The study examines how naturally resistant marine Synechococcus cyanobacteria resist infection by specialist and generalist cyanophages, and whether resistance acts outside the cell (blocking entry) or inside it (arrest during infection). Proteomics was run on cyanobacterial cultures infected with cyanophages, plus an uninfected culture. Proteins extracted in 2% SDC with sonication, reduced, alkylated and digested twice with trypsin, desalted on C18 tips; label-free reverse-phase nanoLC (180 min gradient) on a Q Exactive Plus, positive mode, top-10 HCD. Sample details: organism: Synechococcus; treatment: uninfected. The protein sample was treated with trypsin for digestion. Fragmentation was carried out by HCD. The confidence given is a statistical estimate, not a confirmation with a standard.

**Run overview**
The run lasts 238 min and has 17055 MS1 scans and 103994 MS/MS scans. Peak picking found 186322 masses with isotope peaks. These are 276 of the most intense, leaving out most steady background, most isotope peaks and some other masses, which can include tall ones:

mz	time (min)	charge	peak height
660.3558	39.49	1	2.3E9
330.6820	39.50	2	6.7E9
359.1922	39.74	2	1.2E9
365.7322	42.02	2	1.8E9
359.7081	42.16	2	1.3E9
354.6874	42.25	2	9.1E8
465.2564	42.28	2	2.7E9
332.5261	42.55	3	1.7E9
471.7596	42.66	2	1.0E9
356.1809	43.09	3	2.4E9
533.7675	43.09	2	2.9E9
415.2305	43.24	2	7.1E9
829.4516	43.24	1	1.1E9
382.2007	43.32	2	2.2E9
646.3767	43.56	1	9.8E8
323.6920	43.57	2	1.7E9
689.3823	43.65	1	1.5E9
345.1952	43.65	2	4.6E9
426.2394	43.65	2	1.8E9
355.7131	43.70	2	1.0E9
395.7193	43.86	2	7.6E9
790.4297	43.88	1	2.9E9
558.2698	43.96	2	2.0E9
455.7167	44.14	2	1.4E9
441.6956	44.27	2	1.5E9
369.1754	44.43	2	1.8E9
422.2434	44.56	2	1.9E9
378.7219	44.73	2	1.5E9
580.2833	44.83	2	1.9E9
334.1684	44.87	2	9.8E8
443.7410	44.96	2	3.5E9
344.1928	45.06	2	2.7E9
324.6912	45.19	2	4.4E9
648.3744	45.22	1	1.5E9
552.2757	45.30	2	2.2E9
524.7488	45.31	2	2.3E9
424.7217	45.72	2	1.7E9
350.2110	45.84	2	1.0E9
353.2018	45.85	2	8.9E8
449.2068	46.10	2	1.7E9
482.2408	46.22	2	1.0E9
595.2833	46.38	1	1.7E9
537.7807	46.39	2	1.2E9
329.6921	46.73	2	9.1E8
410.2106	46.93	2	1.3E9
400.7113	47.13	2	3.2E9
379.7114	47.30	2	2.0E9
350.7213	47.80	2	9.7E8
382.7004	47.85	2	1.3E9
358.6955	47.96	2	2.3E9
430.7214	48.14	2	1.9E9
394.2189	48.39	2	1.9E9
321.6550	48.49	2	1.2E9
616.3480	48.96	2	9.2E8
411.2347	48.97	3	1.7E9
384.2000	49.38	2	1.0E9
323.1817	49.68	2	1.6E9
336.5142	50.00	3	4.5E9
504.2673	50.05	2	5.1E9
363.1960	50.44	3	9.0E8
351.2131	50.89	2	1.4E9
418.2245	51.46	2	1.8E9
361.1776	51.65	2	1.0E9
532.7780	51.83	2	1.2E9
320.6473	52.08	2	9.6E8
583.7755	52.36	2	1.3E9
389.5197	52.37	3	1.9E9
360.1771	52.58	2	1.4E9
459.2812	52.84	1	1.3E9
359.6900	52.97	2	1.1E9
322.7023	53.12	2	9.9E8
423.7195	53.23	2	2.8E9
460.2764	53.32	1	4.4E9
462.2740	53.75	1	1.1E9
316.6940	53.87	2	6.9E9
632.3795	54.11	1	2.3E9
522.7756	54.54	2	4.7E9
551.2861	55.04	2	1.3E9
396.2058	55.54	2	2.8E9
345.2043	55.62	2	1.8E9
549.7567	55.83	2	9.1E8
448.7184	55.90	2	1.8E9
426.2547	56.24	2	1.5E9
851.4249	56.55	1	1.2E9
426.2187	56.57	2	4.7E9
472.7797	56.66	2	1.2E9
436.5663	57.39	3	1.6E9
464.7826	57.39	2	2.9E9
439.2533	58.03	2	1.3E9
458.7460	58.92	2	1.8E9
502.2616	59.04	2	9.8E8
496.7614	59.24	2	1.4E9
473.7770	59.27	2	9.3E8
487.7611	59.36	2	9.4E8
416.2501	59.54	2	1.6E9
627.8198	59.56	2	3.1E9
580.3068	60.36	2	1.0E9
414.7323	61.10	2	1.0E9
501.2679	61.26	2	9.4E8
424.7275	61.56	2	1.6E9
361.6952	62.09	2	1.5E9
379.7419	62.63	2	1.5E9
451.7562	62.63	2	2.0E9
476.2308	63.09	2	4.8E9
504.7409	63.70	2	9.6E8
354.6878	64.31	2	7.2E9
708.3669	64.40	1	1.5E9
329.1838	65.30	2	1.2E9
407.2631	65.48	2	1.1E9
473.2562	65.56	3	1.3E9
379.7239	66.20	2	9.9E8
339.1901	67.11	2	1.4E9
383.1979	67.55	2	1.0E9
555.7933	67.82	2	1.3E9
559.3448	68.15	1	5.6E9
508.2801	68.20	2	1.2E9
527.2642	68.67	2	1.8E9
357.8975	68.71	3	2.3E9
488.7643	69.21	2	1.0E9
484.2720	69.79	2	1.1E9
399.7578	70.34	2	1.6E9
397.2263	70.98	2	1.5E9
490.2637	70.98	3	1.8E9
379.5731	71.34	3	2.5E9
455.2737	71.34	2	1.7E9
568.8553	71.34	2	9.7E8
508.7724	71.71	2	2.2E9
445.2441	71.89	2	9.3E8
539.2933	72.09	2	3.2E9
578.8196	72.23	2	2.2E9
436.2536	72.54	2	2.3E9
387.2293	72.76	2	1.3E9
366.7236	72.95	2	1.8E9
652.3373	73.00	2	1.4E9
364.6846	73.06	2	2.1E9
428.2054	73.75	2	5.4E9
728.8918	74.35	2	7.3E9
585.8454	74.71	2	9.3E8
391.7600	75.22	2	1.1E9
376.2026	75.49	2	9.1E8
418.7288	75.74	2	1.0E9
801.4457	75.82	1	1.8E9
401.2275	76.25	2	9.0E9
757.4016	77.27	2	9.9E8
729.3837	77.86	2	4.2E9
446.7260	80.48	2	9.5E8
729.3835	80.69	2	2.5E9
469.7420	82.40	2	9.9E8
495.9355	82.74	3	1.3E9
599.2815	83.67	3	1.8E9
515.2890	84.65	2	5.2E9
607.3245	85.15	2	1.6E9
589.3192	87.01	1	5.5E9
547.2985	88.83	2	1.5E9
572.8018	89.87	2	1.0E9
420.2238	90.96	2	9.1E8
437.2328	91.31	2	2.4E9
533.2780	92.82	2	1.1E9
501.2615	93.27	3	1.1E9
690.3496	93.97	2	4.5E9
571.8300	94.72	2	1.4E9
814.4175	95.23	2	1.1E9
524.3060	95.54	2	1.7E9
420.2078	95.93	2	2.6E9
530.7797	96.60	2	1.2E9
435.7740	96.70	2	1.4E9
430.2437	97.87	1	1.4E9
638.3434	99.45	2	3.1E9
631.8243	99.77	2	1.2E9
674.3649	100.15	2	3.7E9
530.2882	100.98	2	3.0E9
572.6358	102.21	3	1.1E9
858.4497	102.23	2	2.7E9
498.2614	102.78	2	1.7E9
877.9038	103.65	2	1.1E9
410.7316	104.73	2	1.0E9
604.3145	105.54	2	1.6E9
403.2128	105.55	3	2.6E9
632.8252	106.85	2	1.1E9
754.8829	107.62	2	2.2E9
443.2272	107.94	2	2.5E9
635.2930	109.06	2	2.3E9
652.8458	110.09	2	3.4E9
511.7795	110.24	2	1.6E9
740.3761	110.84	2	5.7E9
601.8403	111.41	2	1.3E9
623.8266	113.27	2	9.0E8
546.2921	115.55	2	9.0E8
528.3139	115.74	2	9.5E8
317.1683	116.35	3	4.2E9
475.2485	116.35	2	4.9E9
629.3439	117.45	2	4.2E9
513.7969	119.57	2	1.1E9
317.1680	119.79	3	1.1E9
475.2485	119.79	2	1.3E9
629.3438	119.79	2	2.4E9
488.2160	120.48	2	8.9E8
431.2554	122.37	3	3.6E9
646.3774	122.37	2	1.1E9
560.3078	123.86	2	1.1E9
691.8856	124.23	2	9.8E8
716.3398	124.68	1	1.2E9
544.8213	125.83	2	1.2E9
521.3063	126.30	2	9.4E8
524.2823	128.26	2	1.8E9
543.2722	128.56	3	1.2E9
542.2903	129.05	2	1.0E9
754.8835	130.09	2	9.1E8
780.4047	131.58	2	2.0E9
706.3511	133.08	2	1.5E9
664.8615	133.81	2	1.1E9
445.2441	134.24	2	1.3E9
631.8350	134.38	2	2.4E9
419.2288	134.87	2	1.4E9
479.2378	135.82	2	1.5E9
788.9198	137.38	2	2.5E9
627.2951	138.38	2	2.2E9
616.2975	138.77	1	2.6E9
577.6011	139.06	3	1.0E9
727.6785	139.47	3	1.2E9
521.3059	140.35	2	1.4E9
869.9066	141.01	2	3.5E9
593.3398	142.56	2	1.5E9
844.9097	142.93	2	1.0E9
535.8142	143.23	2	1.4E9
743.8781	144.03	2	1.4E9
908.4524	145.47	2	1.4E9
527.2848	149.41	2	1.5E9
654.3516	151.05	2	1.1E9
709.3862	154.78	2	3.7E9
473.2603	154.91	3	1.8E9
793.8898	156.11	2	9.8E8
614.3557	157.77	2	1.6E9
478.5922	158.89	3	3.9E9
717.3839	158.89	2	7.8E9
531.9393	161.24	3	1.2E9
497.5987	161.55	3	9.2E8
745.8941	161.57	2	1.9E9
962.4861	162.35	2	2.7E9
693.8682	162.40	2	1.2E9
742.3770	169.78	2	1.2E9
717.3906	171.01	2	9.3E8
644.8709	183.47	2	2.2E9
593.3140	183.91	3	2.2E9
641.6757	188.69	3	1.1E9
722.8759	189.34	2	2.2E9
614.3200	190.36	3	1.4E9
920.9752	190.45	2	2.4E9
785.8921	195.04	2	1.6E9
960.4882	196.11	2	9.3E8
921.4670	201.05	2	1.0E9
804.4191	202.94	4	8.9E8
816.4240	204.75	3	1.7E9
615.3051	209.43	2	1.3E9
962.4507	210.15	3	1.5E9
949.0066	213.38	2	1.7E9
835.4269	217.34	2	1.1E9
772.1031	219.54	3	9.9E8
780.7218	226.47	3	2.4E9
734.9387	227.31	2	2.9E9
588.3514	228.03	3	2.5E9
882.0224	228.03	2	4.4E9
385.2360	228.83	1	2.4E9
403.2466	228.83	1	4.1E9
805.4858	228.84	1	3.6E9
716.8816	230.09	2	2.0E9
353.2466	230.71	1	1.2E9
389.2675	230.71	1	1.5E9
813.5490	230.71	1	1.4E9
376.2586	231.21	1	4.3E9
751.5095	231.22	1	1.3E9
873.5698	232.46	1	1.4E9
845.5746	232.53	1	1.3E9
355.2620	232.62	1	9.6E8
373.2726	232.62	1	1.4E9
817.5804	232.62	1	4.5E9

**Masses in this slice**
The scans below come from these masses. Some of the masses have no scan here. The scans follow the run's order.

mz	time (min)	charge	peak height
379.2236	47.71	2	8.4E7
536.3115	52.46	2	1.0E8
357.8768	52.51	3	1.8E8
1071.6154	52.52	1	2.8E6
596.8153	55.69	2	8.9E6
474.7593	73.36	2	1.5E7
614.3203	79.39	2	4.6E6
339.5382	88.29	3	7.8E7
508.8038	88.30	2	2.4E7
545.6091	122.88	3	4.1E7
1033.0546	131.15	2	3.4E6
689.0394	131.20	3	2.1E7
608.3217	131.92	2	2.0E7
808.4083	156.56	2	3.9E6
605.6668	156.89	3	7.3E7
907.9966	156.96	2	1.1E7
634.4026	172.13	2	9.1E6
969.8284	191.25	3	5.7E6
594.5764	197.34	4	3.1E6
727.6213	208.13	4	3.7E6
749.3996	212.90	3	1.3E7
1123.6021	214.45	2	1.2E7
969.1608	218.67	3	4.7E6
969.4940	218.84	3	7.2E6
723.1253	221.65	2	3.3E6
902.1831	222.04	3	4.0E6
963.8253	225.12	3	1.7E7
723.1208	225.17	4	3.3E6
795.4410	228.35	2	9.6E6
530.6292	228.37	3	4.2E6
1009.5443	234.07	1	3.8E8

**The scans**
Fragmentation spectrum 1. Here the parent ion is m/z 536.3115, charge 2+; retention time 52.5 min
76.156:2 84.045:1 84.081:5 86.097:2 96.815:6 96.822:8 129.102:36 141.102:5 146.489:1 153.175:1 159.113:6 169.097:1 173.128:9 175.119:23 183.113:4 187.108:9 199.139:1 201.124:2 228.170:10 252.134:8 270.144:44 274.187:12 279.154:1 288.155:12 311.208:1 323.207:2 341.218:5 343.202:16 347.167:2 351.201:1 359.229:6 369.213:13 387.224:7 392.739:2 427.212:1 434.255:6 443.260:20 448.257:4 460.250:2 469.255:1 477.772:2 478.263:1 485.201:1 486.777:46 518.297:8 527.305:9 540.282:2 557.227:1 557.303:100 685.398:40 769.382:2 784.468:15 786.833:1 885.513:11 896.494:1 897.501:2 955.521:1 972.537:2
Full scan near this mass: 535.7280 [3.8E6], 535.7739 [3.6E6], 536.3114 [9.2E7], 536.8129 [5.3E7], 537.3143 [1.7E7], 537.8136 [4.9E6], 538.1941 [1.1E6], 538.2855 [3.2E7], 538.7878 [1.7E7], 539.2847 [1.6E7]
Ions assigned: {"immonium K-NH3": 84.081, "immonium L/I": 86.097, "a_2": 159.113, "b_2-H2O": 169.097, "internal-TV-CO": 173.128, "y_1": 175.119, "internal-TV-H2O": 183.113, "b_2": 187.108, "internal-TV": 201.124, "internal-VK": 228.170, "b_3-H2O": 270.144, "y_5++": 279.154, "b_3": 288.155, "y_6++": 343.202, "y_3": 347.167, "a_4": 359.229, "b_4-H2O": 369.213, "b_4": 387.224, "y_7++": 392.739, "y_8-H2O++": 434.255, "y_8++": 443.260, "y_4": 460.250, "y_9-H2O++": 477.772, "y_9-NH3++": 478.263, "y_9++": 486.777, "prec-H2O++": 527.305, "y_5-NH3": 540.282, "y_5": 557.303, "y_6": 685.398, "y_7": 784.468, "y_8": 885.513, "b_9": 897.501, "y_9-NH3": 955.521, "y_9": 972.537}
ID: VSTVKPLGDR (prob. 99%)

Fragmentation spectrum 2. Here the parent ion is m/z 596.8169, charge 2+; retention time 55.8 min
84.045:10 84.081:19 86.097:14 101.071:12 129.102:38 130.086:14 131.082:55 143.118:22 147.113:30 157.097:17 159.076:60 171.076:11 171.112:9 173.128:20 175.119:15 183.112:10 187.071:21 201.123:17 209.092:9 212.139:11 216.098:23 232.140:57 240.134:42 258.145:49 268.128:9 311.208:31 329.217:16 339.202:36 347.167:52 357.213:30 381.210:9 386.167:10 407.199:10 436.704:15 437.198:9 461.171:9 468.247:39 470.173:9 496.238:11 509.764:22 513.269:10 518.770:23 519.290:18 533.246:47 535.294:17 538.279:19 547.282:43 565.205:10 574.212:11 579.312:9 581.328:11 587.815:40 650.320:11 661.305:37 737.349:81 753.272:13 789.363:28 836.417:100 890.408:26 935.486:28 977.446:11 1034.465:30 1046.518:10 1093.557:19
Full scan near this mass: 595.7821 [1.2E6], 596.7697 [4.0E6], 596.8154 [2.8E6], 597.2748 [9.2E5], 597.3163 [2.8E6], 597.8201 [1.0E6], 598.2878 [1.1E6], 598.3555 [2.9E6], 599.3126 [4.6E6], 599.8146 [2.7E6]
Ions assigned: {"immonium E-H2O": 84.045, "immonium K-NH3": 84.081, "a_2": 129.102, "y_1-NH3": 130.086, "internal-GT-CO": 131.082, "y_1": 147.113, "b_2": 157.097, "internal-GT": 159.076, "internal-TV-CO": 173.128, "internal-TV-H2O": 183.112, "internal-TV": 201.123, "b_3-H2O": 240.134, "b_3": 258.145, "a_4": 329.217, "b_4-H2O": 339.202, "b_4": 357.213, "y_3": 407.199, "y_8++": 468.247, "y_9-H2O++": 509.764, "y_9++": 518.770, "y_4": 535.294, "y_10-H2O++": 538.279, "y_10++": 547.282, "prec-H2O++": 587.815, "y_5": 650.320, "y_6": 737.349, "y_7": 836.417, "y_8": 935.486, "b_10": 1046.518, "y_10": 1093.557}
ID: VGTVVSDKMEK (prob. 99%)

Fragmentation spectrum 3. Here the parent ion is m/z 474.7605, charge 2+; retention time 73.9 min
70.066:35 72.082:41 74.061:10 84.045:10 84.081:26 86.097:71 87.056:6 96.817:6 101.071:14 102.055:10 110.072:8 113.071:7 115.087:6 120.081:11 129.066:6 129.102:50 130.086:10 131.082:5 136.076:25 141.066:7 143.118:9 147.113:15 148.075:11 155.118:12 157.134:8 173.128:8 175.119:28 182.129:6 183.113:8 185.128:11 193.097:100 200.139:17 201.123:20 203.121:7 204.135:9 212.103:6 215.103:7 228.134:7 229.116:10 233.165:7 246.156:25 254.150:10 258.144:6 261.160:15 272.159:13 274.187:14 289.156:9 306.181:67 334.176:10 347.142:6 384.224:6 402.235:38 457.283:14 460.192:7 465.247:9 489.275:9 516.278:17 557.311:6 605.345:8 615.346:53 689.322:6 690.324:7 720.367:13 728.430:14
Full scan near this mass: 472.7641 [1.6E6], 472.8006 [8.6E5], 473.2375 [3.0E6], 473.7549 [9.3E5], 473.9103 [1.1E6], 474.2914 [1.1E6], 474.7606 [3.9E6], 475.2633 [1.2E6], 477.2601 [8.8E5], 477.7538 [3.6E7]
Ions assigned: {"immonium P": 70.066, "immonium V": 72.082, "immonium T": 74.061, "immonium K-NH3": 84.081, "immonium L/I": 86.097, "immonium N": 87.056, "y_1-H2O": 129.102, "y_1-NH3": 130.086, "immonium Y": 136.076, "y_1": 147.113, "a_1": 193.097, "y_2": 204.135, "internal-NP": 212.103, "a_2": 306.181, "b_2": 334.176, "y_4-H2O": 384.224, "y_4": 402.235, "y_5": 516.278, "y_6": 615.346, "y_7": 728.430}
ID: [Carbamidomethyl]-YLVNPTGK (prob. 85%); alternatively anything else (prob. 15%)

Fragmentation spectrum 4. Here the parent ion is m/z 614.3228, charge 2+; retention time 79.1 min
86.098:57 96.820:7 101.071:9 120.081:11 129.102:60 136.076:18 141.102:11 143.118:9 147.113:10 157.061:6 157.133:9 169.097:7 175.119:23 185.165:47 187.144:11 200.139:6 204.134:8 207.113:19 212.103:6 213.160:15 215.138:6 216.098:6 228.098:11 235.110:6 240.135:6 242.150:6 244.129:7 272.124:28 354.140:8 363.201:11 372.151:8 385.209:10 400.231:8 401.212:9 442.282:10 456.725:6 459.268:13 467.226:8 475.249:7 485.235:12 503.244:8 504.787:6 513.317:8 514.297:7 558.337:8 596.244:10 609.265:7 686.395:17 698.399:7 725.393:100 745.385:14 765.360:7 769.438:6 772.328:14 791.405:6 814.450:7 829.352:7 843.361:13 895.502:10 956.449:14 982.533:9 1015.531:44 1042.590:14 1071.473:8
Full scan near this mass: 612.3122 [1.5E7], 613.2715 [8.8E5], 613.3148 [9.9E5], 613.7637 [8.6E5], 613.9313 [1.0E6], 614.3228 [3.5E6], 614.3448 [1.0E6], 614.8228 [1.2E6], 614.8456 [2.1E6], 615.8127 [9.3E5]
Ions assigned: {"immonium L/I": 86.098, "immonium Q": 101.071, "b_2-H2O": 157.061, "y_1": 175.119, "internal-ASG": 216.098, "b_3-H2O": 228.098, "y_6++": 363.201, "b_5-H2O": 372.151, "y_3": 400.231, "a_6": 475.249, "b_6-H2O": 485.235, "b_6": 503.244, "y_6": 725.393, "y_8": 895.502, "y_9": 982.533}
ID: SSASGLPVQ[Deamidated]PQR (prob. 30%); alternatively SSASGLPVQPQ[Deamidated]R (prob. 25%); alternatively anything else (prob. 45%)
The doubt is over which residue is modified.

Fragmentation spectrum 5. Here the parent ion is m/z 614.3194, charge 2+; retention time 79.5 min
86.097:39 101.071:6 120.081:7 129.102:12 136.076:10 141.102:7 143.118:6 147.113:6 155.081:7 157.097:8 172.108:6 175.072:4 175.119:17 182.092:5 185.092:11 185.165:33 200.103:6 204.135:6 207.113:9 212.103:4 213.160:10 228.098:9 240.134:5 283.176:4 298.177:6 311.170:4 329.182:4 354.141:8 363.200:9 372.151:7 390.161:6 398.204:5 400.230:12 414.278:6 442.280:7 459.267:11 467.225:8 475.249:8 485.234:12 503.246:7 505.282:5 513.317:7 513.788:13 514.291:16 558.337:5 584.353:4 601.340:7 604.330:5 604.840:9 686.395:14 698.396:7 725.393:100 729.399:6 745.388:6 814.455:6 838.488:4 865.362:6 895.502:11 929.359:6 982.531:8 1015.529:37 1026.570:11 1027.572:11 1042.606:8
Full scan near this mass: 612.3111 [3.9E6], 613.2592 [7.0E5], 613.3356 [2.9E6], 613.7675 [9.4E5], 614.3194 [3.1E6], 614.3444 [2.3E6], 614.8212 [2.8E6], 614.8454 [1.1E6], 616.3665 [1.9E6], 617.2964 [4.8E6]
Ions assigned: {"immonium L/I": 86.097, "immonium Q": 101.071, "b_2": 175.072, "y_1": 175.119, "b_3-H2O": 228.098, "internal-ASGL": 329.182, "y_6++": 363.200, "b_5-H2O": 372.151, "b_5": 390.161, "y_3": 400.230, "a_6": 475.249, "b_6-H2O": 485.234, "b_6": 503.246, "y_6": 725.393, "y_8": 895.502, "y_9": 982.531}
ID: SSASGLPVQ[Deamidated]PQR (prob. 90%); alternatively SSASGLPVQPQ[Deamidated]R (prob. 5%)
The doubt is over which residue is modified.

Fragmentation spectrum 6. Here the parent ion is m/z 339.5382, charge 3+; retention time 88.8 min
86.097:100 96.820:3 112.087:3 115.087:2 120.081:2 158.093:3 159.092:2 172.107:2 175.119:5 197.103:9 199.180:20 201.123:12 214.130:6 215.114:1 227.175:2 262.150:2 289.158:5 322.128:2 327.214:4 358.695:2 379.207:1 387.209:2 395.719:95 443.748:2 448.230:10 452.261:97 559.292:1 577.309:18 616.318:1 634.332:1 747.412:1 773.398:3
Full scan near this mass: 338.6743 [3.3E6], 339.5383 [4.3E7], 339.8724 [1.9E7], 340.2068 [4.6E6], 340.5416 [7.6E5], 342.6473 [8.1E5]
Ions assigned: {"immonium L/I": 86.097, "immonium R-NH3": 112.087, "immonium F": 120.081, "y_1-NH3": 158.093, "y_1": 175.119, "a_2": 199.180, "y_2-H2O": 214.130, "y_2-NH3": 215.114, "b_2": 227.175, "y_5++": 289.158, "internal-LGR": 327.214, "y_6-NH3++": 358.695, "y_3": 379.207, "y_7-NH3++": 387.209, "y_7++": 395.719, "y_8-NH3++": 443.748, "y_8++": 452.261, "y_5": 577.309, "y_7-NH3": 773.398}
ID: LLGRPTFGR (prob. 99%)

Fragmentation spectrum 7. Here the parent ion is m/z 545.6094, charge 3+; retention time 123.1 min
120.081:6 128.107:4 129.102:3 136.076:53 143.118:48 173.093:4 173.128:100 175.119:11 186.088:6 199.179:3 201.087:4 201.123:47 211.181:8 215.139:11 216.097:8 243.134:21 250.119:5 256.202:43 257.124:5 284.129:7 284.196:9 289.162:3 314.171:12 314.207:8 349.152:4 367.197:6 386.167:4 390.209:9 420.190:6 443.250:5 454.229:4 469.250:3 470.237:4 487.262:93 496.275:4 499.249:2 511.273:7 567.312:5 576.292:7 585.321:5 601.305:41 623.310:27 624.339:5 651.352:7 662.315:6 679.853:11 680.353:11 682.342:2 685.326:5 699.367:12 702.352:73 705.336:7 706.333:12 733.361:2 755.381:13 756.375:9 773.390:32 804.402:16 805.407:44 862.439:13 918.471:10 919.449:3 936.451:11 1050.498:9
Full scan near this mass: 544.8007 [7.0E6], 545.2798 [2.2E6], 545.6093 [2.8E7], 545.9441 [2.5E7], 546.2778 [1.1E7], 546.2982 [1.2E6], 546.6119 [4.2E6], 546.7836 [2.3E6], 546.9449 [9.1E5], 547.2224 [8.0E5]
Ions assigned: {"immonium Y": 136.076, "internal-AT": 173.093, "a_2": 173.128, "y_1": 175.119, "internal-AN": 186.088, "internal-EA": 201.087, "b_2": 201.123, "internal-IE-CO": 215.139, "internal-TN": 216.097, "internal-IE": 243.134, "internal-AAN": 257.124, "y_2": 289.162, "internal-IEA": 314.171, "b_3": 314.207, "internal-ANY": 349.152, "internal-EAAN": 386.167, "y_3": 390.209, "internal-AANY": 420.190, "b_4": 443.250, "y_4-H2O": 469.250, "y_4-NH3": 470.237, "y_4": 487.262, "b_5-H2O": 496.275, "b_6-H2O": 567.312, "b_6": 585.321, "y_5": 601.305, "b_7-NH3": 682.342, "y_6-NH3": 685.326, "b_7": 699.367, "y_6": 702.352, "y_7-H2O": 755.381, "y_7": 773.390, "y_8": 936.451, "y_9": 1050.498}
ID: SIIEAANYATNPTNR (prob. 99%)

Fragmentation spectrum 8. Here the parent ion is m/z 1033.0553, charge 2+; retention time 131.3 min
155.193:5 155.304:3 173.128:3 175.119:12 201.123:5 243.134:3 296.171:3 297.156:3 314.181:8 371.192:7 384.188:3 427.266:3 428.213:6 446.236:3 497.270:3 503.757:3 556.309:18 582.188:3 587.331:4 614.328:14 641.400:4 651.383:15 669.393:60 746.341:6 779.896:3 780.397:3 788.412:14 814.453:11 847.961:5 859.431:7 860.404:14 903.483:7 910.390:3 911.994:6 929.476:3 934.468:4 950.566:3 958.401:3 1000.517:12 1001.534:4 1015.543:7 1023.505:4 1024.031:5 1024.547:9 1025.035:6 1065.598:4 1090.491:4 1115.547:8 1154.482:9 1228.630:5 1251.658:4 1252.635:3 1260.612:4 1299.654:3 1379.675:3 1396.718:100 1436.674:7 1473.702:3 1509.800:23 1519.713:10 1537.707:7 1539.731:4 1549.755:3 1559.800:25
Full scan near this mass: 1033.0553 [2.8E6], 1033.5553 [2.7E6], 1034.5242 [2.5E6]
Ions assigned: {"y_1": 175.119, "b_2": 243.134, "internal-QGK": 314.181, "b_3": 371.192, "internal-QGKL": 427.266, "b_4": 428.213, "b_5": 556.309, "y_5": 587.331, "a_6": 641.400, "b_6-H2O": 651.383, "b_6": 669.393, "y_7": 814.453, "y_16++": 847.961, "y_17-NH3++": 903.483, "y_17++": 911.994, "y_8": 929.476, "b_9": 950.566, "y_9": 1000.517, "prec-NH3++": 1024.547, "b_10": 1065.598, "y_10": 1115.547, "y_11": 1228.630, "b_12": 1251.658, "y_12": 1299.654, "y_13": 1396.718, "y_14": 1509.800}
ID: IEQGKLPALDADQVQANVR (prob. 99%)

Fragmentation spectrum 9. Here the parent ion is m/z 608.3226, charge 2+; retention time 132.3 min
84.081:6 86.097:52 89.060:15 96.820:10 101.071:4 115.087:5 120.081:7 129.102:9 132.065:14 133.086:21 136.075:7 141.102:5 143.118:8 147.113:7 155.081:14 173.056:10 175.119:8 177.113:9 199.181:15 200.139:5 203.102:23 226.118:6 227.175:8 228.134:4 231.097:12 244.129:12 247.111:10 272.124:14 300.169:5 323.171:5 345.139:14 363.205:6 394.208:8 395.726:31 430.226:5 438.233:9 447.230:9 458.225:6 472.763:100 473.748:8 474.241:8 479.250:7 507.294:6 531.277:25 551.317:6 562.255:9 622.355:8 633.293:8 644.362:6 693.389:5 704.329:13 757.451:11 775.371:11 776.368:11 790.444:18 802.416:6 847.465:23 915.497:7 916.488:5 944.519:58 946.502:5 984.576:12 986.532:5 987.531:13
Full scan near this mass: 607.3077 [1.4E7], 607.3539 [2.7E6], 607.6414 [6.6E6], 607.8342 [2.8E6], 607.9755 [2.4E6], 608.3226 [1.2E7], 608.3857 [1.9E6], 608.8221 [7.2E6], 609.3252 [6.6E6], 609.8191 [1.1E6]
Ions assigned: {"immonium K-NH3": 84.081, "immonium L/I": 86.097, "immonium F": 120.081, "y_1-H2O": 129.102, "y_1": 147.113, "internal-PG": 155.081, "b_2": 173.056, "internal-GPA": 226.118, "a_3": 244.129, "b_3": 272.124, "internal-PGPA": 323.171, "y_3-H2O": 363.205, "internal-PGPAA": 394.208, "y_8++": 395.726, "y_4": 438.233, "y_10++": 472.763, "internal-PGPAAI": 507.294, "y_5": 551.317, "y_6": 622.355, "y_7": 693.389, "y_8": 790.444, "y_9": 847.465, "y_10": 944.519}
ID: DGVPGPAAIGFSK (prob. 99%)

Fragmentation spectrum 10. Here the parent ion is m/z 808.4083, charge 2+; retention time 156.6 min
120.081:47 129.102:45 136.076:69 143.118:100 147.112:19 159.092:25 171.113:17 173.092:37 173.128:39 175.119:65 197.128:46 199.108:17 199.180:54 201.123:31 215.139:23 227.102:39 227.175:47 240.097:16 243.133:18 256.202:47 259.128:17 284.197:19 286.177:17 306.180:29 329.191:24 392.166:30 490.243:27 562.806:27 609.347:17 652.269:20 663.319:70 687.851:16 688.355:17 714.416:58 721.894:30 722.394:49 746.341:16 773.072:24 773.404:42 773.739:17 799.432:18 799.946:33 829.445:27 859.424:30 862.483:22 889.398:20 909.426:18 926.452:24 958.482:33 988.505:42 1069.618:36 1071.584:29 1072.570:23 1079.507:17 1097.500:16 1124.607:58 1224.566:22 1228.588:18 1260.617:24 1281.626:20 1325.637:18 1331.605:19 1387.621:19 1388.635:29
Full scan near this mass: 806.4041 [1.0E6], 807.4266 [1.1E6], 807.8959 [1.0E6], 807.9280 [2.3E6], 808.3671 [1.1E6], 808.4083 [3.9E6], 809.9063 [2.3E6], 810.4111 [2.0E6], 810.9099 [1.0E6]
Ions assigned: -
ID: no reliable match

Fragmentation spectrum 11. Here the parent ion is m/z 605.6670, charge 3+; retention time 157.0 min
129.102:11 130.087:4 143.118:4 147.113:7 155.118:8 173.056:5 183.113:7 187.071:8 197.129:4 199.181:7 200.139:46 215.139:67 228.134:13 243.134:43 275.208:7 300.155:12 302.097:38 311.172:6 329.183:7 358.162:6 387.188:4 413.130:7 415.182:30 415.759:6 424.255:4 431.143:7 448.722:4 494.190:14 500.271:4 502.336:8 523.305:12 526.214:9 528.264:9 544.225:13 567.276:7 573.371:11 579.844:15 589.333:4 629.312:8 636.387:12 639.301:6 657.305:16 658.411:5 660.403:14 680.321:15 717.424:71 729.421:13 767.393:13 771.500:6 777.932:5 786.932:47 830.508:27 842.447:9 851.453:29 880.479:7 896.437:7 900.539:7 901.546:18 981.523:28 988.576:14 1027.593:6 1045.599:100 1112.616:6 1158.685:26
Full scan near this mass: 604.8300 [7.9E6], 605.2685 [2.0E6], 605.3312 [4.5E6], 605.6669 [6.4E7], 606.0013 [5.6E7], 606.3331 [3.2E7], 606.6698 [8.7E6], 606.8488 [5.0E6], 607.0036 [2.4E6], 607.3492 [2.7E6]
Ions assigned: {"y_1-H2O": 129.102, "y_1-NH3": 130.087, "y_1": 147.113, "internal-DG": 173.056, "internal-GE": 187.071, "a_2": 215.139, "internal-GGL": 228.134, "b_2": 243.134, "y_2": 275.208, "internal-GEL": 300.155, "internal-EDG": 302.097, "internal-IGSA": 329.183, "b_3": 358.162, "a_4": 387.188, "b_4": 415.182, "y_9++": 415.759, "internal-EDGE": 431.143, "y_5": 502.336, "y_12++": 523.305, "b_5-H2O": 526.214, "b_5": 544.225, "y_6": 573.371, "y_13++": 579.844, "a_6": 629.312, "y_14++": 636.387, "b_6-H2O": 639.301, "b_6": 657.305, "y_7": 660.403, "y_8": 717.424, "y_16++": 729.421, "y_17-H2O++": 777.932, "y_17++": 786.932, "y_9": 830.508, "y_18-H2O++": 842.447, "y_18++": 851.453, "b_9-H2O": 896.437, "y_10": 901.546, "y_11": 988.576, "y_12-H2O": 1027.593, "y_12": 1045.599, "y_13": 1158.685}
ID: IEDGELIGSALGSAGGLKK (prob. 99%)

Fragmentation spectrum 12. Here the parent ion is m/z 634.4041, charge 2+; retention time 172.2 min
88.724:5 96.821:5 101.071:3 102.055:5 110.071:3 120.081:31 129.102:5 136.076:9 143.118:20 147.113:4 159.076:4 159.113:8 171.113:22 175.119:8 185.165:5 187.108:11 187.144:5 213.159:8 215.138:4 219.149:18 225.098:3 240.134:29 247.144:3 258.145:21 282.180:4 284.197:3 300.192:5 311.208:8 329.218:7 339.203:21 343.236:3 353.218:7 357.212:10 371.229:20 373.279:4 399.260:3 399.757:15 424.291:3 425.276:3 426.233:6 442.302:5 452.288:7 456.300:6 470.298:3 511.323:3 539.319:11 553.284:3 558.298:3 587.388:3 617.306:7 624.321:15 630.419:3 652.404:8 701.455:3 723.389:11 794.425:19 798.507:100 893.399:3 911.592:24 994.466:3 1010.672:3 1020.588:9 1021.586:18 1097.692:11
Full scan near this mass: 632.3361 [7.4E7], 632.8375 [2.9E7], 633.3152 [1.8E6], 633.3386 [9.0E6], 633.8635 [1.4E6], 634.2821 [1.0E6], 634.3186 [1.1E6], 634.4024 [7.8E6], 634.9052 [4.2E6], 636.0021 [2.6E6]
Ions assigned: {"y_1-H2O": 129.102, "a_2": 143.118, "y_1": 147.113, "internal-AS": 159.076, "internal-SV-CO": 159.113, "b_2": 171.113, "internal-VL-CO": 185.165, "internal-SV": 187.108, "internal-VL": 213.159, "b_3-H2O": 240.134, "b_3": 258.145, "internal-LPA": 282.180, "internal-GLL": 284.197, "internal-SVL": 300.192, "a_4": 329.218, "b_4-H2O": 339.203, "b_4": 357.212, "internal-ASVL": 371.229, "y_3": 373.279, "y_8++": 399.757, "internal-PASGL": 426.233, "a_5": 442.302, "b_5-H2O": 452.288, "y_9++": 456.300, "b_5": 470.298, "internal-PASGLL": 539.319, "y_6": 630.419, "y_7": 701.455, "y_8": 798.507, "y_9": 911.592, "y_11": 1097.692}
ID: VASVLPASGLLLK (prob. 99%)

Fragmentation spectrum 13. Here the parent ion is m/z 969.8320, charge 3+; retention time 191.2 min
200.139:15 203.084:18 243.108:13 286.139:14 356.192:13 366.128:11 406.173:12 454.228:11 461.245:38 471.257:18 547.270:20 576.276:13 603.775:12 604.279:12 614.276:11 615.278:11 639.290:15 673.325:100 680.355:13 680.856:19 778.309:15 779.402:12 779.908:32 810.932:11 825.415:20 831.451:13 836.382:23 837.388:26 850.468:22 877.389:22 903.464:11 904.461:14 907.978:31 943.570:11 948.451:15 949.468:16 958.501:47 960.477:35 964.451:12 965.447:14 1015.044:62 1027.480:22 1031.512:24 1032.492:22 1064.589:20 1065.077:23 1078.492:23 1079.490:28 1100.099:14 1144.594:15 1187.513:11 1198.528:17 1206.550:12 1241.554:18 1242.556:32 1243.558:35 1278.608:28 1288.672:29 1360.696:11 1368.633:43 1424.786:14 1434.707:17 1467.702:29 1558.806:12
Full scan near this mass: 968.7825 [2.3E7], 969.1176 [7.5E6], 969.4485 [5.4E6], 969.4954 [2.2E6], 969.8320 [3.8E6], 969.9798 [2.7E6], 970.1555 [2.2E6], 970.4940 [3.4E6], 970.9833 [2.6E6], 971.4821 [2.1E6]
Ions assigned: {"y_2-H2O": 200.139, "b_2": 203.084, "b_7": 778.309, "y_16++": 850.468, "b_8": 877.389, "y_17++": 907.978, "y_9": 943.570, "y_18++": 958.501, "y_19++": 1015.044, "y_20++": 1064.589, "y_21++": 1100.099, "b_11": 1206.550, "y_12": 1288.672}
ID: AMLEDM[Oxidation]AVLTN[Deamidated]GQLITEDAGLKLENAK via the M+2 peak (prob. 65%); alternatively anything else (prob. 35%)

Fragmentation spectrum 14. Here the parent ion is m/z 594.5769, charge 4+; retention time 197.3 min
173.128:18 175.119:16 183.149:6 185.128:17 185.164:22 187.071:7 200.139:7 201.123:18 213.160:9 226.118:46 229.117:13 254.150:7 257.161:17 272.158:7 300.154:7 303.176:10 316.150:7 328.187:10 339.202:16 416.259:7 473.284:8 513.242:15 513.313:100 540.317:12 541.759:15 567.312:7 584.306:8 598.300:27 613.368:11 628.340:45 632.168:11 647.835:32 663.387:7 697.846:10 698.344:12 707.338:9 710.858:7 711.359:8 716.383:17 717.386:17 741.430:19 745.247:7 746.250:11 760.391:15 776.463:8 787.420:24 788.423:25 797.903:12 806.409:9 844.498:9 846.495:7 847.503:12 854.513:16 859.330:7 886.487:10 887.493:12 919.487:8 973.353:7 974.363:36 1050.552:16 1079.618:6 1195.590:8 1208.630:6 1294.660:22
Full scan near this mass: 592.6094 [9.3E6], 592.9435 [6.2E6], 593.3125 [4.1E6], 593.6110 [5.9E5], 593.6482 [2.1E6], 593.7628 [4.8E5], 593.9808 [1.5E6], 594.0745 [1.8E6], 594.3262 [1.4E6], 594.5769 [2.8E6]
Ions assigned: {"y_1": 175.119, "y_5++": 257.161, "y_3": 303.176, "internal-DLV": 328.187, "internal-PQL": 339.202, "y_4": 416.259, "y_5": 513.313, "y_10++": 540.317, "b_10++": 541.759, "internal-PQLID": 567.312, "b_11++": 598.300, "y_6": 628.340, "b_12++": 647.835, "y_7": 741.430, "b_14++": 760.391, "y_8": 854.513, "y_10": 1079.618, "b_11": 1195.590, "b_12": 1294.660}
ID: VHKETSGLDDLVPQLIDPIAGR via the M+2 peak (prob. 90%)

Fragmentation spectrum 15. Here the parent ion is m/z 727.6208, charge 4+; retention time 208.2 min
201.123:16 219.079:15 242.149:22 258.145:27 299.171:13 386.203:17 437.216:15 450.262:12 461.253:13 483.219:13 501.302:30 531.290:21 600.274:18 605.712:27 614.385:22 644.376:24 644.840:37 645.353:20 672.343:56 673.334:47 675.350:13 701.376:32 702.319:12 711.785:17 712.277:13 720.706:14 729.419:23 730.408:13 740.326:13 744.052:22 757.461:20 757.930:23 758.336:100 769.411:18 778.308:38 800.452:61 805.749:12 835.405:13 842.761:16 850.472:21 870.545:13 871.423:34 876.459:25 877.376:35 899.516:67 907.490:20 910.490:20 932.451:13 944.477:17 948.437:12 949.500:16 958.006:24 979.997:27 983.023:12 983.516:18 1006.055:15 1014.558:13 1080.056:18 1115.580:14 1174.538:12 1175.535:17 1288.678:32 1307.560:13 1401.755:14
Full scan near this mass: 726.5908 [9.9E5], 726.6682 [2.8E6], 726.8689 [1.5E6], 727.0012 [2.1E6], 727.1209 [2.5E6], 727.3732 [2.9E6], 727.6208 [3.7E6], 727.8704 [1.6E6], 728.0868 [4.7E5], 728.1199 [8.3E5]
Ions assigned: {"y_2-NH3": 201.123, "b_2": 219.079, "internal-AGL": 242.149, "internal-GQL": 299.171, "internal-LTNG": 386.203, "y_12++": 644.840, "y_13++": 701.376, "y_14++": 757.930, "b_7": 778.308, "y_16++": 850.472, "b_8": 877.376, "y_17++": 907.490, "y_18-NH3++": 949.500, "y_18++": 958.006, "y_19-NH3++": 1006.055, "y_19++": 1014.558, "y_12": 1288.678, "y_13": 1401.755}
ID: AM[Oxidation]LEDMAVLTNGQLITEDAGLKLENAK via the M+3 peak (prob. 65%); alternatively AMLEDM[Oxidation]AVLTNGQLITEDAGLKLENAK via the M+3 peak (prob. 10%); alternatively AM[Oxidation]LEDMAVLTN[Deamidated]GQLITEDAGLKLENAK via the M+2 peak (prob. 10%)

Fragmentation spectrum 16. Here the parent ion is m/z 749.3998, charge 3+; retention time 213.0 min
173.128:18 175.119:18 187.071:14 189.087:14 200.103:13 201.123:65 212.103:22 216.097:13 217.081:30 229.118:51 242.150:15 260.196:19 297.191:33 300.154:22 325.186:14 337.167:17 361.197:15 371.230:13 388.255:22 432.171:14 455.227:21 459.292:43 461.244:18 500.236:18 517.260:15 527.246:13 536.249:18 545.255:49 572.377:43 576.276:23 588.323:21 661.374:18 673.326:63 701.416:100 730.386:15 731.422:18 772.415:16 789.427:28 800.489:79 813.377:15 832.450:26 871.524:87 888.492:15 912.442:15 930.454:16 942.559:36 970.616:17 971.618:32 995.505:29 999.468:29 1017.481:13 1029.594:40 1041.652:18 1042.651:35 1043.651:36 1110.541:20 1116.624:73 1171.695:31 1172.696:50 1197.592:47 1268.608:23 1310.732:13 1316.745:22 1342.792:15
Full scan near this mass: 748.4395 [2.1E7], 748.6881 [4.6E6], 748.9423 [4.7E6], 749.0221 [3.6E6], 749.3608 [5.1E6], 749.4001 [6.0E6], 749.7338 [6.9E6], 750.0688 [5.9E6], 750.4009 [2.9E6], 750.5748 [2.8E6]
Ions assigned: {"internal-SI-CO": 173.128, "a_2": 189.087, "internal-AQ": 200.103, "internal-SI": 201.123, "internal-TN": 216.097, "b_2": 217.081, "internal-VE": 229.118, "internal-QL": 242.150, "y_2": 260.196, "internal-AVE": 300.154, "y_3-NH3": 371.230, "y_3": 388.255, "b_4": 432.171, "y_4": 459.292, "a_5": 517.260, "b_5-H2O": 527.246, "b_5": 545.255, "y_5": 572.377, "y_6": 701.416, "y_7": 800.489, "b_9-H2O": 813.377, "y_8": 871.524, "b_10-H2O": 912.442, "b_10": 930.454, "y_9": 942.559, "b_11-H2O": 999.468, "b_11": 1017.481, "y_10": 1029.594, "y_11": 1116.624, "y_13": 1316.745}
ID: SETNLGTGAVSISSAAVELAQLK (prob. 99%)

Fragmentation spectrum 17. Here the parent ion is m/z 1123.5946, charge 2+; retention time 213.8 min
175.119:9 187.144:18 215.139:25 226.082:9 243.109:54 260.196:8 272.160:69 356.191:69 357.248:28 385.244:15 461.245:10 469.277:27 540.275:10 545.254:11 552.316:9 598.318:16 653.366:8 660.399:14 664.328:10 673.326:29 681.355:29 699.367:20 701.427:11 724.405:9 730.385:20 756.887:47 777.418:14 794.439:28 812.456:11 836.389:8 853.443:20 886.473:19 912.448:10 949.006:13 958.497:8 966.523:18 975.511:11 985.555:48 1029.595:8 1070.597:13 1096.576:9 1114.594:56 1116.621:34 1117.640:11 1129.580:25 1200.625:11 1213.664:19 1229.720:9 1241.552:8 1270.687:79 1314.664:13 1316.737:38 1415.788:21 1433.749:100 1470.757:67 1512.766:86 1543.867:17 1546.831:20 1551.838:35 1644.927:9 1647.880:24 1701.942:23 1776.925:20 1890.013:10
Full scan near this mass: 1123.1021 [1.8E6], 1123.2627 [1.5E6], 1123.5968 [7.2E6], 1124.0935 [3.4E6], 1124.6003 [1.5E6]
Ions assigned: {"internal-TI-CO": 187.144, "internal-TI": 215.139, "b_2-NH3": 226.082, "b_2": 243.109, "y_2": 260.196, "b_3": 356.191, "b_4": 469.277, "b_5": 598.318, "b_6-H2O": 681.355, "b_6": 699.367, "b_7-H2O": 794.439, "b_7": 812.456, "b_8": 975.511, "y_9": 985.555, "y_10-H2O": 1096.576, "y_10": 1114.594, "y_11": 1213.664, "y_12": 1270.687, "y_13": 1433.749, "y_14": 1546.831, "y_15": 1647.880, "y_16": 1776.925, "y_17": 1890.013}
ID: NQLLETIYGVEPLDAETVIK via the M+1 peak (prob. 90%)

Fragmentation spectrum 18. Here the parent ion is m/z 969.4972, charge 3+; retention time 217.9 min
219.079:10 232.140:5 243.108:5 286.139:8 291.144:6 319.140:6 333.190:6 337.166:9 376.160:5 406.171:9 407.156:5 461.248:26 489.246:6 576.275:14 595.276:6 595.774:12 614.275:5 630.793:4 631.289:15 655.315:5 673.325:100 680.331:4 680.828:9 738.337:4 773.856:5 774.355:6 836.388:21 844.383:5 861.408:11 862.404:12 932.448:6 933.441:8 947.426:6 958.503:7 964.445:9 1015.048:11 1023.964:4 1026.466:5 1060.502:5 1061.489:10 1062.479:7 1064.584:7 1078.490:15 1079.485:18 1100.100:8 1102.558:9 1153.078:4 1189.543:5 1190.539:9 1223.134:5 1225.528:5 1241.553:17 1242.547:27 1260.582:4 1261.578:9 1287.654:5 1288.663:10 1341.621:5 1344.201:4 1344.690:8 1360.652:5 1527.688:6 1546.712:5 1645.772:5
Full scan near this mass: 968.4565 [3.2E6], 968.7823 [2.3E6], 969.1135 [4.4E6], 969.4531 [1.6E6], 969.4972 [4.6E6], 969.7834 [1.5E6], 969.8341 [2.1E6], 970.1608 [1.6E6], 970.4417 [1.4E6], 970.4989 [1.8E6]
Ions assigned: {"b_2": 219.079, "y_18++": 958.503, "y_19++": 1015.048, "y_20++": 1064.584, "y_21++": 1100.100, "b_23++": 1223.134, "b_24++": 1287.654, "y_12": 1288.663, "y_25++": 1344.201}
ID: AM[Oxidation]LEDMAVLTN[Deamidated]GQLITEDAGLKLENAK via the M+1 peak (prob. 40%); alternatively anything else (prob. 60%)

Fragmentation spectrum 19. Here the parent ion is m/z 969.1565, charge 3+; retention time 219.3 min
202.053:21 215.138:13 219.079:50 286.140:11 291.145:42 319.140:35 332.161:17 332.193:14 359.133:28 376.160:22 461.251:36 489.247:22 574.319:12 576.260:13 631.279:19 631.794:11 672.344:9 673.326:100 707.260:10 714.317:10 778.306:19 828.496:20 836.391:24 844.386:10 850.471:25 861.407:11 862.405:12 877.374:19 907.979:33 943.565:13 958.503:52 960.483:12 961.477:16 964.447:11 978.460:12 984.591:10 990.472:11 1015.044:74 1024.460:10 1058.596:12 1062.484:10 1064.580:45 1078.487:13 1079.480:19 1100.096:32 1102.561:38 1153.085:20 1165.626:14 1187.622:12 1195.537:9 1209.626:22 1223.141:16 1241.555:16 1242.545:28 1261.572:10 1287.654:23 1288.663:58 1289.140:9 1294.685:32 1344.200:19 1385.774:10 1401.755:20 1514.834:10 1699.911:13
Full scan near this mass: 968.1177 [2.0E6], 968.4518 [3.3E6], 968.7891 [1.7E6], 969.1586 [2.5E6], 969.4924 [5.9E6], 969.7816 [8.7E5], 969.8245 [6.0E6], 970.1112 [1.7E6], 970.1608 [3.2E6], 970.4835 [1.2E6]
Ions assigned: {"internal-LT": 215.138, "b_2": 219.079, "b_3": 332.161, "y_3": 332.193, "y_5": 574.319, "b_6": 707.260, "b_7-CH4SO": 714.317, "b_7": 778.306, "y_16++": 850.471, "b_8": 877.374, "y_17++": 907.979, "y_9": 943.565, "y_18++": 958.503, "b_9": 990.472, "y_19++": 1015.044, "y_10": 1058.596, "y_20++": 1064.580, "y_21++": 1100.096, "y_22++": 1165.626, "y_11": 1187.622, "y_23++": 1223.141, "b_24++": 1287.654, "y_12": 1288.663, "y_25++": 1344.200, "y_13": 1401.755, "y_14": 1514.834, "y_16": 1699.911}
ID: AM[Oxidation]LEDMAVLTN[Deamidated]GQLITEDAGLKLENAK (prob. 98%)

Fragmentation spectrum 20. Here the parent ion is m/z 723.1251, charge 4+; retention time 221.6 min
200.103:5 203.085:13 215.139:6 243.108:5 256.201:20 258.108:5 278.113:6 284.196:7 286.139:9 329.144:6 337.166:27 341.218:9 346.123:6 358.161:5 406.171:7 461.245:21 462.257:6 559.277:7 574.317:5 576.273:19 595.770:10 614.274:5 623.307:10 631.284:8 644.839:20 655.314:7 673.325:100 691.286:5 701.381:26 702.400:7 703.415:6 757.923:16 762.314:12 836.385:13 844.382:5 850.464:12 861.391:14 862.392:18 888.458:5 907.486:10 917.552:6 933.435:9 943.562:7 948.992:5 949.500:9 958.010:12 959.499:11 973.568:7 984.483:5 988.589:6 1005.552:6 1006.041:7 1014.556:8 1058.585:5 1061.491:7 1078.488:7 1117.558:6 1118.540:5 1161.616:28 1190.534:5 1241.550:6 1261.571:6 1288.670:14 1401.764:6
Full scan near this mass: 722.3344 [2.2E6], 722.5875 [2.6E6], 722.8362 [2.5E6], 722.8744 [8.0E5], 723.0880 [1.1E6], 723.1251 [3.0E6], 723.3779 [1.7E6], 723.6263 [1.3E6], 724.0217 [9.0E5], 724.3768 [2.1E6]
Ions assigned: {"b_2": 203.085, "internal-AVL": 284.196, "internal-TED": 346.123, "internal-LED": 358.161, "y_5": 574.317, "y_12++": 644.839, "b_6": 691.286, "y_13++": 701.381, "y_14++": 757.923, "b_7": 762.314, "y_16++": 850.464, "b_8": 861.391, "b_8 isotope": 862.392, "y_17++": 907.486, "y_9": 943.562, "y_18-NH3++": 949.500, "y_18++": 958.010, "y_19-H2O++": 1005.552, "y_19-NH3++": 1006.041, "y_19++": 1014.556, "y_10": 1058.585, "y_12": 1288.670, "y_13": 1401.764}
ID: AMLEDMAVLTNGQLITEDAGLKLENAK via the M+1 peak (prob. 99%)

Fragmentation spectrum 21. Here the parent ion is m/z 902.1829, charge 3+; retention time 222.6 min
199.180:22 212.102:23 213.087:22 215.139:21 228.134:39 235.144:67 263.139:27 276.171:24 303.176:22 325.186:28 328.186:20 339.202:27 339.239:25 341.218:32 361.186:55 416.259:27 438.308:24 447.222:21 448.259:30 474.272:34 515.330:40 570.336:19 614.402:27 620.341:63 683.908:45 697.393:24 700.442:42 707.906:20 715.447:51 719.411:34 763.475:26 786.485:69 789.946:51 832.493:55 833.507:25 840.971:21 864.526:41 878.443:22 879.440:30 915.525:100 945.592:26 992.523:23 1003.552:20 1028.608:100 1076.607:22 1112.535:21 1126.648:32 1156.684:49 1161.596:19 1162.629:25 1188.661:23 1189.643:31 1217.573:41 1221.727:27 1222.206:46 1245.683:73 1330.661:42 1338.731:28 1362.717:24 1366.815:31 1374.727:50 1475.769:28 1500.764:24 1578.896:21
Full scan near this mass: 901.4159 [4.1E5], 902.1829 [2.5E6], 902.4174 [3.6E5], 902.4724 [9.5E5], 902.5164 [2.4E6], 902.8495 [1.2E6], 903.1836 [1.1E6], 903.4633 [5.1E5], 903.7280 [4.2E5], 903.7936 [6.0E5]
Ions assigned: {"a_2": 235.144, "b_2": 263.139, "y_2": 303.176, "internal-PLQ": 339.202, "internal-PLK": 339.239, "internal-VLQ": 341.218, "y_3": 416.259, "internal-VPLK": 438.308, "y_4": 515.330, "y_5": 614.402, "y_12++": 683.908, "b_6": 700.442, "y_6": 715.447, "y_7": 786.485, "y_14++": 789.946, "y_8": 915.525, "y_9": 1028.608, "b_10": 1126.648, "y_10": 1156.684, "b_12": 1338.731, "y_12": 1366.815, "y_14": 1578.896}
ID: YVPLKVPEVTPDPLQLEATVVLQR (prob. 99%)

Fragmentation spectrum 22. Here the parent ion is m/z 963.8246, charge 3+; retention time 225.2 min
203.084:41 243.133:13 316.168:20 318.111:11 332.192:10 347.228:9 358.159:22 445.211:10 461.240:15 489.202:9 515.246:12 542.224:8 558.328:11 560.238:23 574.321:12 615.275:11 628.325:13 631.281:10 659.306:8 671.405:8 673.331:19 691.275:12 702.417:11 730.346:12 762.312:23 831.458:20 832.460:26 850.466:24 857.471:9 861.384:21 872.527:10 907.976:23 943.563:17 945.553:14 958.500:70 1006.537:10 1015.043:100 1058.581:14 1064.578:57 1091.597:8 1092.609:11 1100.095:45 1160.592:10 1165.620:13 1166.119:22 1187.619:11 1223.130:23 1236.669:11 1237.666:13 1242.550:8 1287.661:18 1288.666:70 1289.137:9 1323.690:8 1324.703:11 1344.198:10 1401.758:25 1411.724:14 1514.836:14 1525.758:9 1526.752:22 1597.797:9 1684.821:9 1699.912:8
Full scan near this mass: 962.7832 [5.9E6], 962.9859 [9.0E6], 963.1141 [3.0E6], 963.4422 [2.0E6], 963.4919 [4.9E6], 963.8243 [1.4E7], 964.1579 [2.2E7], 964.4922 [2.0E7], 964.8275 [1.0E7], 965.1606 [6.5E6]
Compared with scan 19, the neutral mass is about 16.00 Da lighter. Shared peaks include scan 19's y_17++, y_18++, y_19++, y_20++, y_21++, y_22++, y_23++ and y_25++. Moved by the same mass: that scan's b_2 to 203.084, b_3 to 316.168, b_6 to 691.275, b_7 to 762.312, b_8 to 861.384.
Ions assigned: {"b_2": 203.084, "internal-LE": 243.133, "b_3": 316.168, "internal-DMA": 318.111, "y_3": 332.192, "internal-LED": 358.159, "b_4": 445.211, "y_4": 461.240, "internal-MLED": 489.202, "b_5-H2O": 542.224, "b_5": 560.238, "y_5": 574.321, "b_6": 691.275, "y_6": 702.417, "b_7": 762.312, "y_16++": 850.466, "b_8": 861.384, "y_8": 872.527, "y_17++": 907.976, "y_9": 943.563, "y_18++": 958.500, "y_19-NH3++": 1006.537, "y_19++": 1015.043, "y_10": 1058.581, "y_20++": 1064.578, "y_21-NH3++": 1091.597, "y_21++": 1100.095, "y_22++": 1165.620, "y_22++ isotope": 1166.119, "y_11": 1187.619, "y_23++": 1223.130, "y_24++": 1287.661, "y_12": 1288.666, "y_25++": 1344.198, "y_13": 1401.758, "y_14": 1514.836, "b_16-H2O": 1684.821, "y_16": 1699.912}
ID: AMLEDMAVLTN[Deamidated]GQLITEDAGLKLENAK (prob. 99%)

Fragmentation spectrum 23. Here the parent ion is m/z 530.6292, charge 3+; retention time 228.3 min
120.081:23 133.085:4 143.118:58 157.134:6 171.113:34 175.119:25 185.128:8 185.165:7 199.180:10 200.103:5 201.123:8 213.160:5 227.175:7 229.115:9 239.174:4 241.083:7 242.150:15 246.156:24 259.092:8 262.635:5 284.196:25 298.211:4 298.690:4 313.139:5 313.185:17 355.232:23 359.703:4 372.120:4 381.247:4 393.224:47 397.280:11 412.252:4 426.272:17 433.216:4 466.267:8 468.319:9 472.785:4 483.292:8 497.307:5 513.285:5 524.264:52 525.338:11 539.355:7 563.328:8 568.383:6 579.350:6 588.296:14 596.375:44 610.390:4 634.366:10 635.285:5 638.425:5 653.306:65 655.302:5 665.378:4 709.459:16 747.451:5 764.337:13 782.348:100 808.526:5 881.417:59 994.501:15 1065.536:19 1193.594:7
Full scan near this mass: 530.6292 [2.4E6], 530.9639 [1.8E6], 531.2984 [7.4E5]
Ions assigned: {"immonium F": 120.081, "a_2": 143.118, "internal-AL-CO": 157.134, "b_2": 171.113, "y_1": 175.119, "internal-AL": 185.128, "internal-VI-CO": 185.165, "internal-IL-CO": 199.180, "internal-QA": 200.103, "internal-VI": 213.160, "internal-IL": 227.175, "internal-EE-H2O": 241.083, "internal-LQ": 242.150, "y_2": 246.156, "internal-EE": 259.092, "y_4++": 262.635, "b_3": 284.196, "internal-LQA": 313.185, "internal-ILQ": 355.232, "y_3": 393.224, "b_4": 397.280, "internal-QALV": 412.252, "internal-ILQA": 426.272, "y_4": 524.264, "b_5": 525.338, "a_6": 568.383, "b_6-NH3": 579.350, "y_10-H2O++": 588.296, "b_6": 596.375, "y_5": 653.306, "b_7": 709.459, "y_6-H2O": 764.337, "y_6": 782.348, "b_8": 808.526, "y_7": 881.417, "y_8": 994.501, "y_9": 1065.536, "y_10": 1193.594}
ID: AVILQALVEEMFAR (prob. 99%)

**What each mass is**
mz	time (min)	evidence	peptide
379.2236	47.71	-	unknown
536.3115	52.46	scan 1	VSTVKPLGDR
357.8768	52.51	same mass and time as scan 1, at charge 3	VSTVKPLGDR
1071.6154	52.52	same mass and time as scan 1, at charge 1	VSTVKPLGDR
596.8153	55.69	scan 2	VGTVVSDKMEK
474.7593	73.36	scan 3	[Carbamidomethyl]-YLVNPTGK
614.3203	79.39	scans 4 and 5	SSASGLPVQ[Deamidated]PQR (site uncertain)
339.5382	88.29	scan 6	LLGRPTFGR
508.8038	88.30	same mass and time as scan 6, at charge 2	LLGRPTFGR
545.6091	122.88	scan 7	SIIEAANYATNPTNR
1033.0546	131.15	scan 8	IEQGKLPALDADQVQANVR
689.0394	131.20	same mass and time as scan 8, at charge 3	IEQGKLPALDADQVQANVR
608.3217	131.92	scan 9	DGVPGPAAIGFSK
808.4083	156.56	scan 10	unknown
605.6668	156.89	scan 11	IEDGELIGSALGSAGGLKK
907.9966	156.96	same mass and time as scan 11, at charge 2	IEDGELIGSALGSAGGLKK
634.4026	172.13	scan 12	VASVLPASGLLLK
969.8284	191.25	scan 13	AMLEDM[Oxidation]AVLTN[Deamidated]GQLITEDAGLKLENAK via the M+2 peak (uncertain)
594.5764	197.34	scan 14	VHKETSGLDDLVPQLIDPIAGR via the M+2 peak
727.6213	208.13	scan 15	AM[Oxidation]LEDMAVLTNGQLITEDAGLKLENAK via the M+3 peak (modification uncertain)
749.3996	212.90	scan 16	SETNLGTGAVSISSAAVELAQLK
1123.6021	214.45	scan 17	NQLLETIYGVEPLDAETVIK via the M+1 peak
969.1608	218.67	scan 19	AM[Oxidation]LEDMAVLTN[Deamidated]GQLITEDAGLKLENAK
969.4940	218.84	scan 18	AM[Oxidation]LEDMAVLTN[Deamidated]GQLITEDAGLKLENAK via the M+1 peak (only a guess)
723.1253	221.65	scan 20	AMLEDMAVLTNGQLITEDAGLKLENAK via the M+1 peak
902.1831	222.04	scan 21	YVPLKVPEVTPDPLQLEATVVLQR
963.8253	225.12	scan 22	AMLEDMAVLTN[Deamidated]GQLITEDAGLKLENAK
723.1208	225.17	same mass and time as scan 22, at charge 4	AMLEDMAVLTN[Deamidated]GQLITEDAGLKLENAK
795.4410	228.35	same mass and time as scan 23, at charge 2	AVILQALVEEMFAR
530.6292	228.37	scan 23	AVILQALVEEMFAR
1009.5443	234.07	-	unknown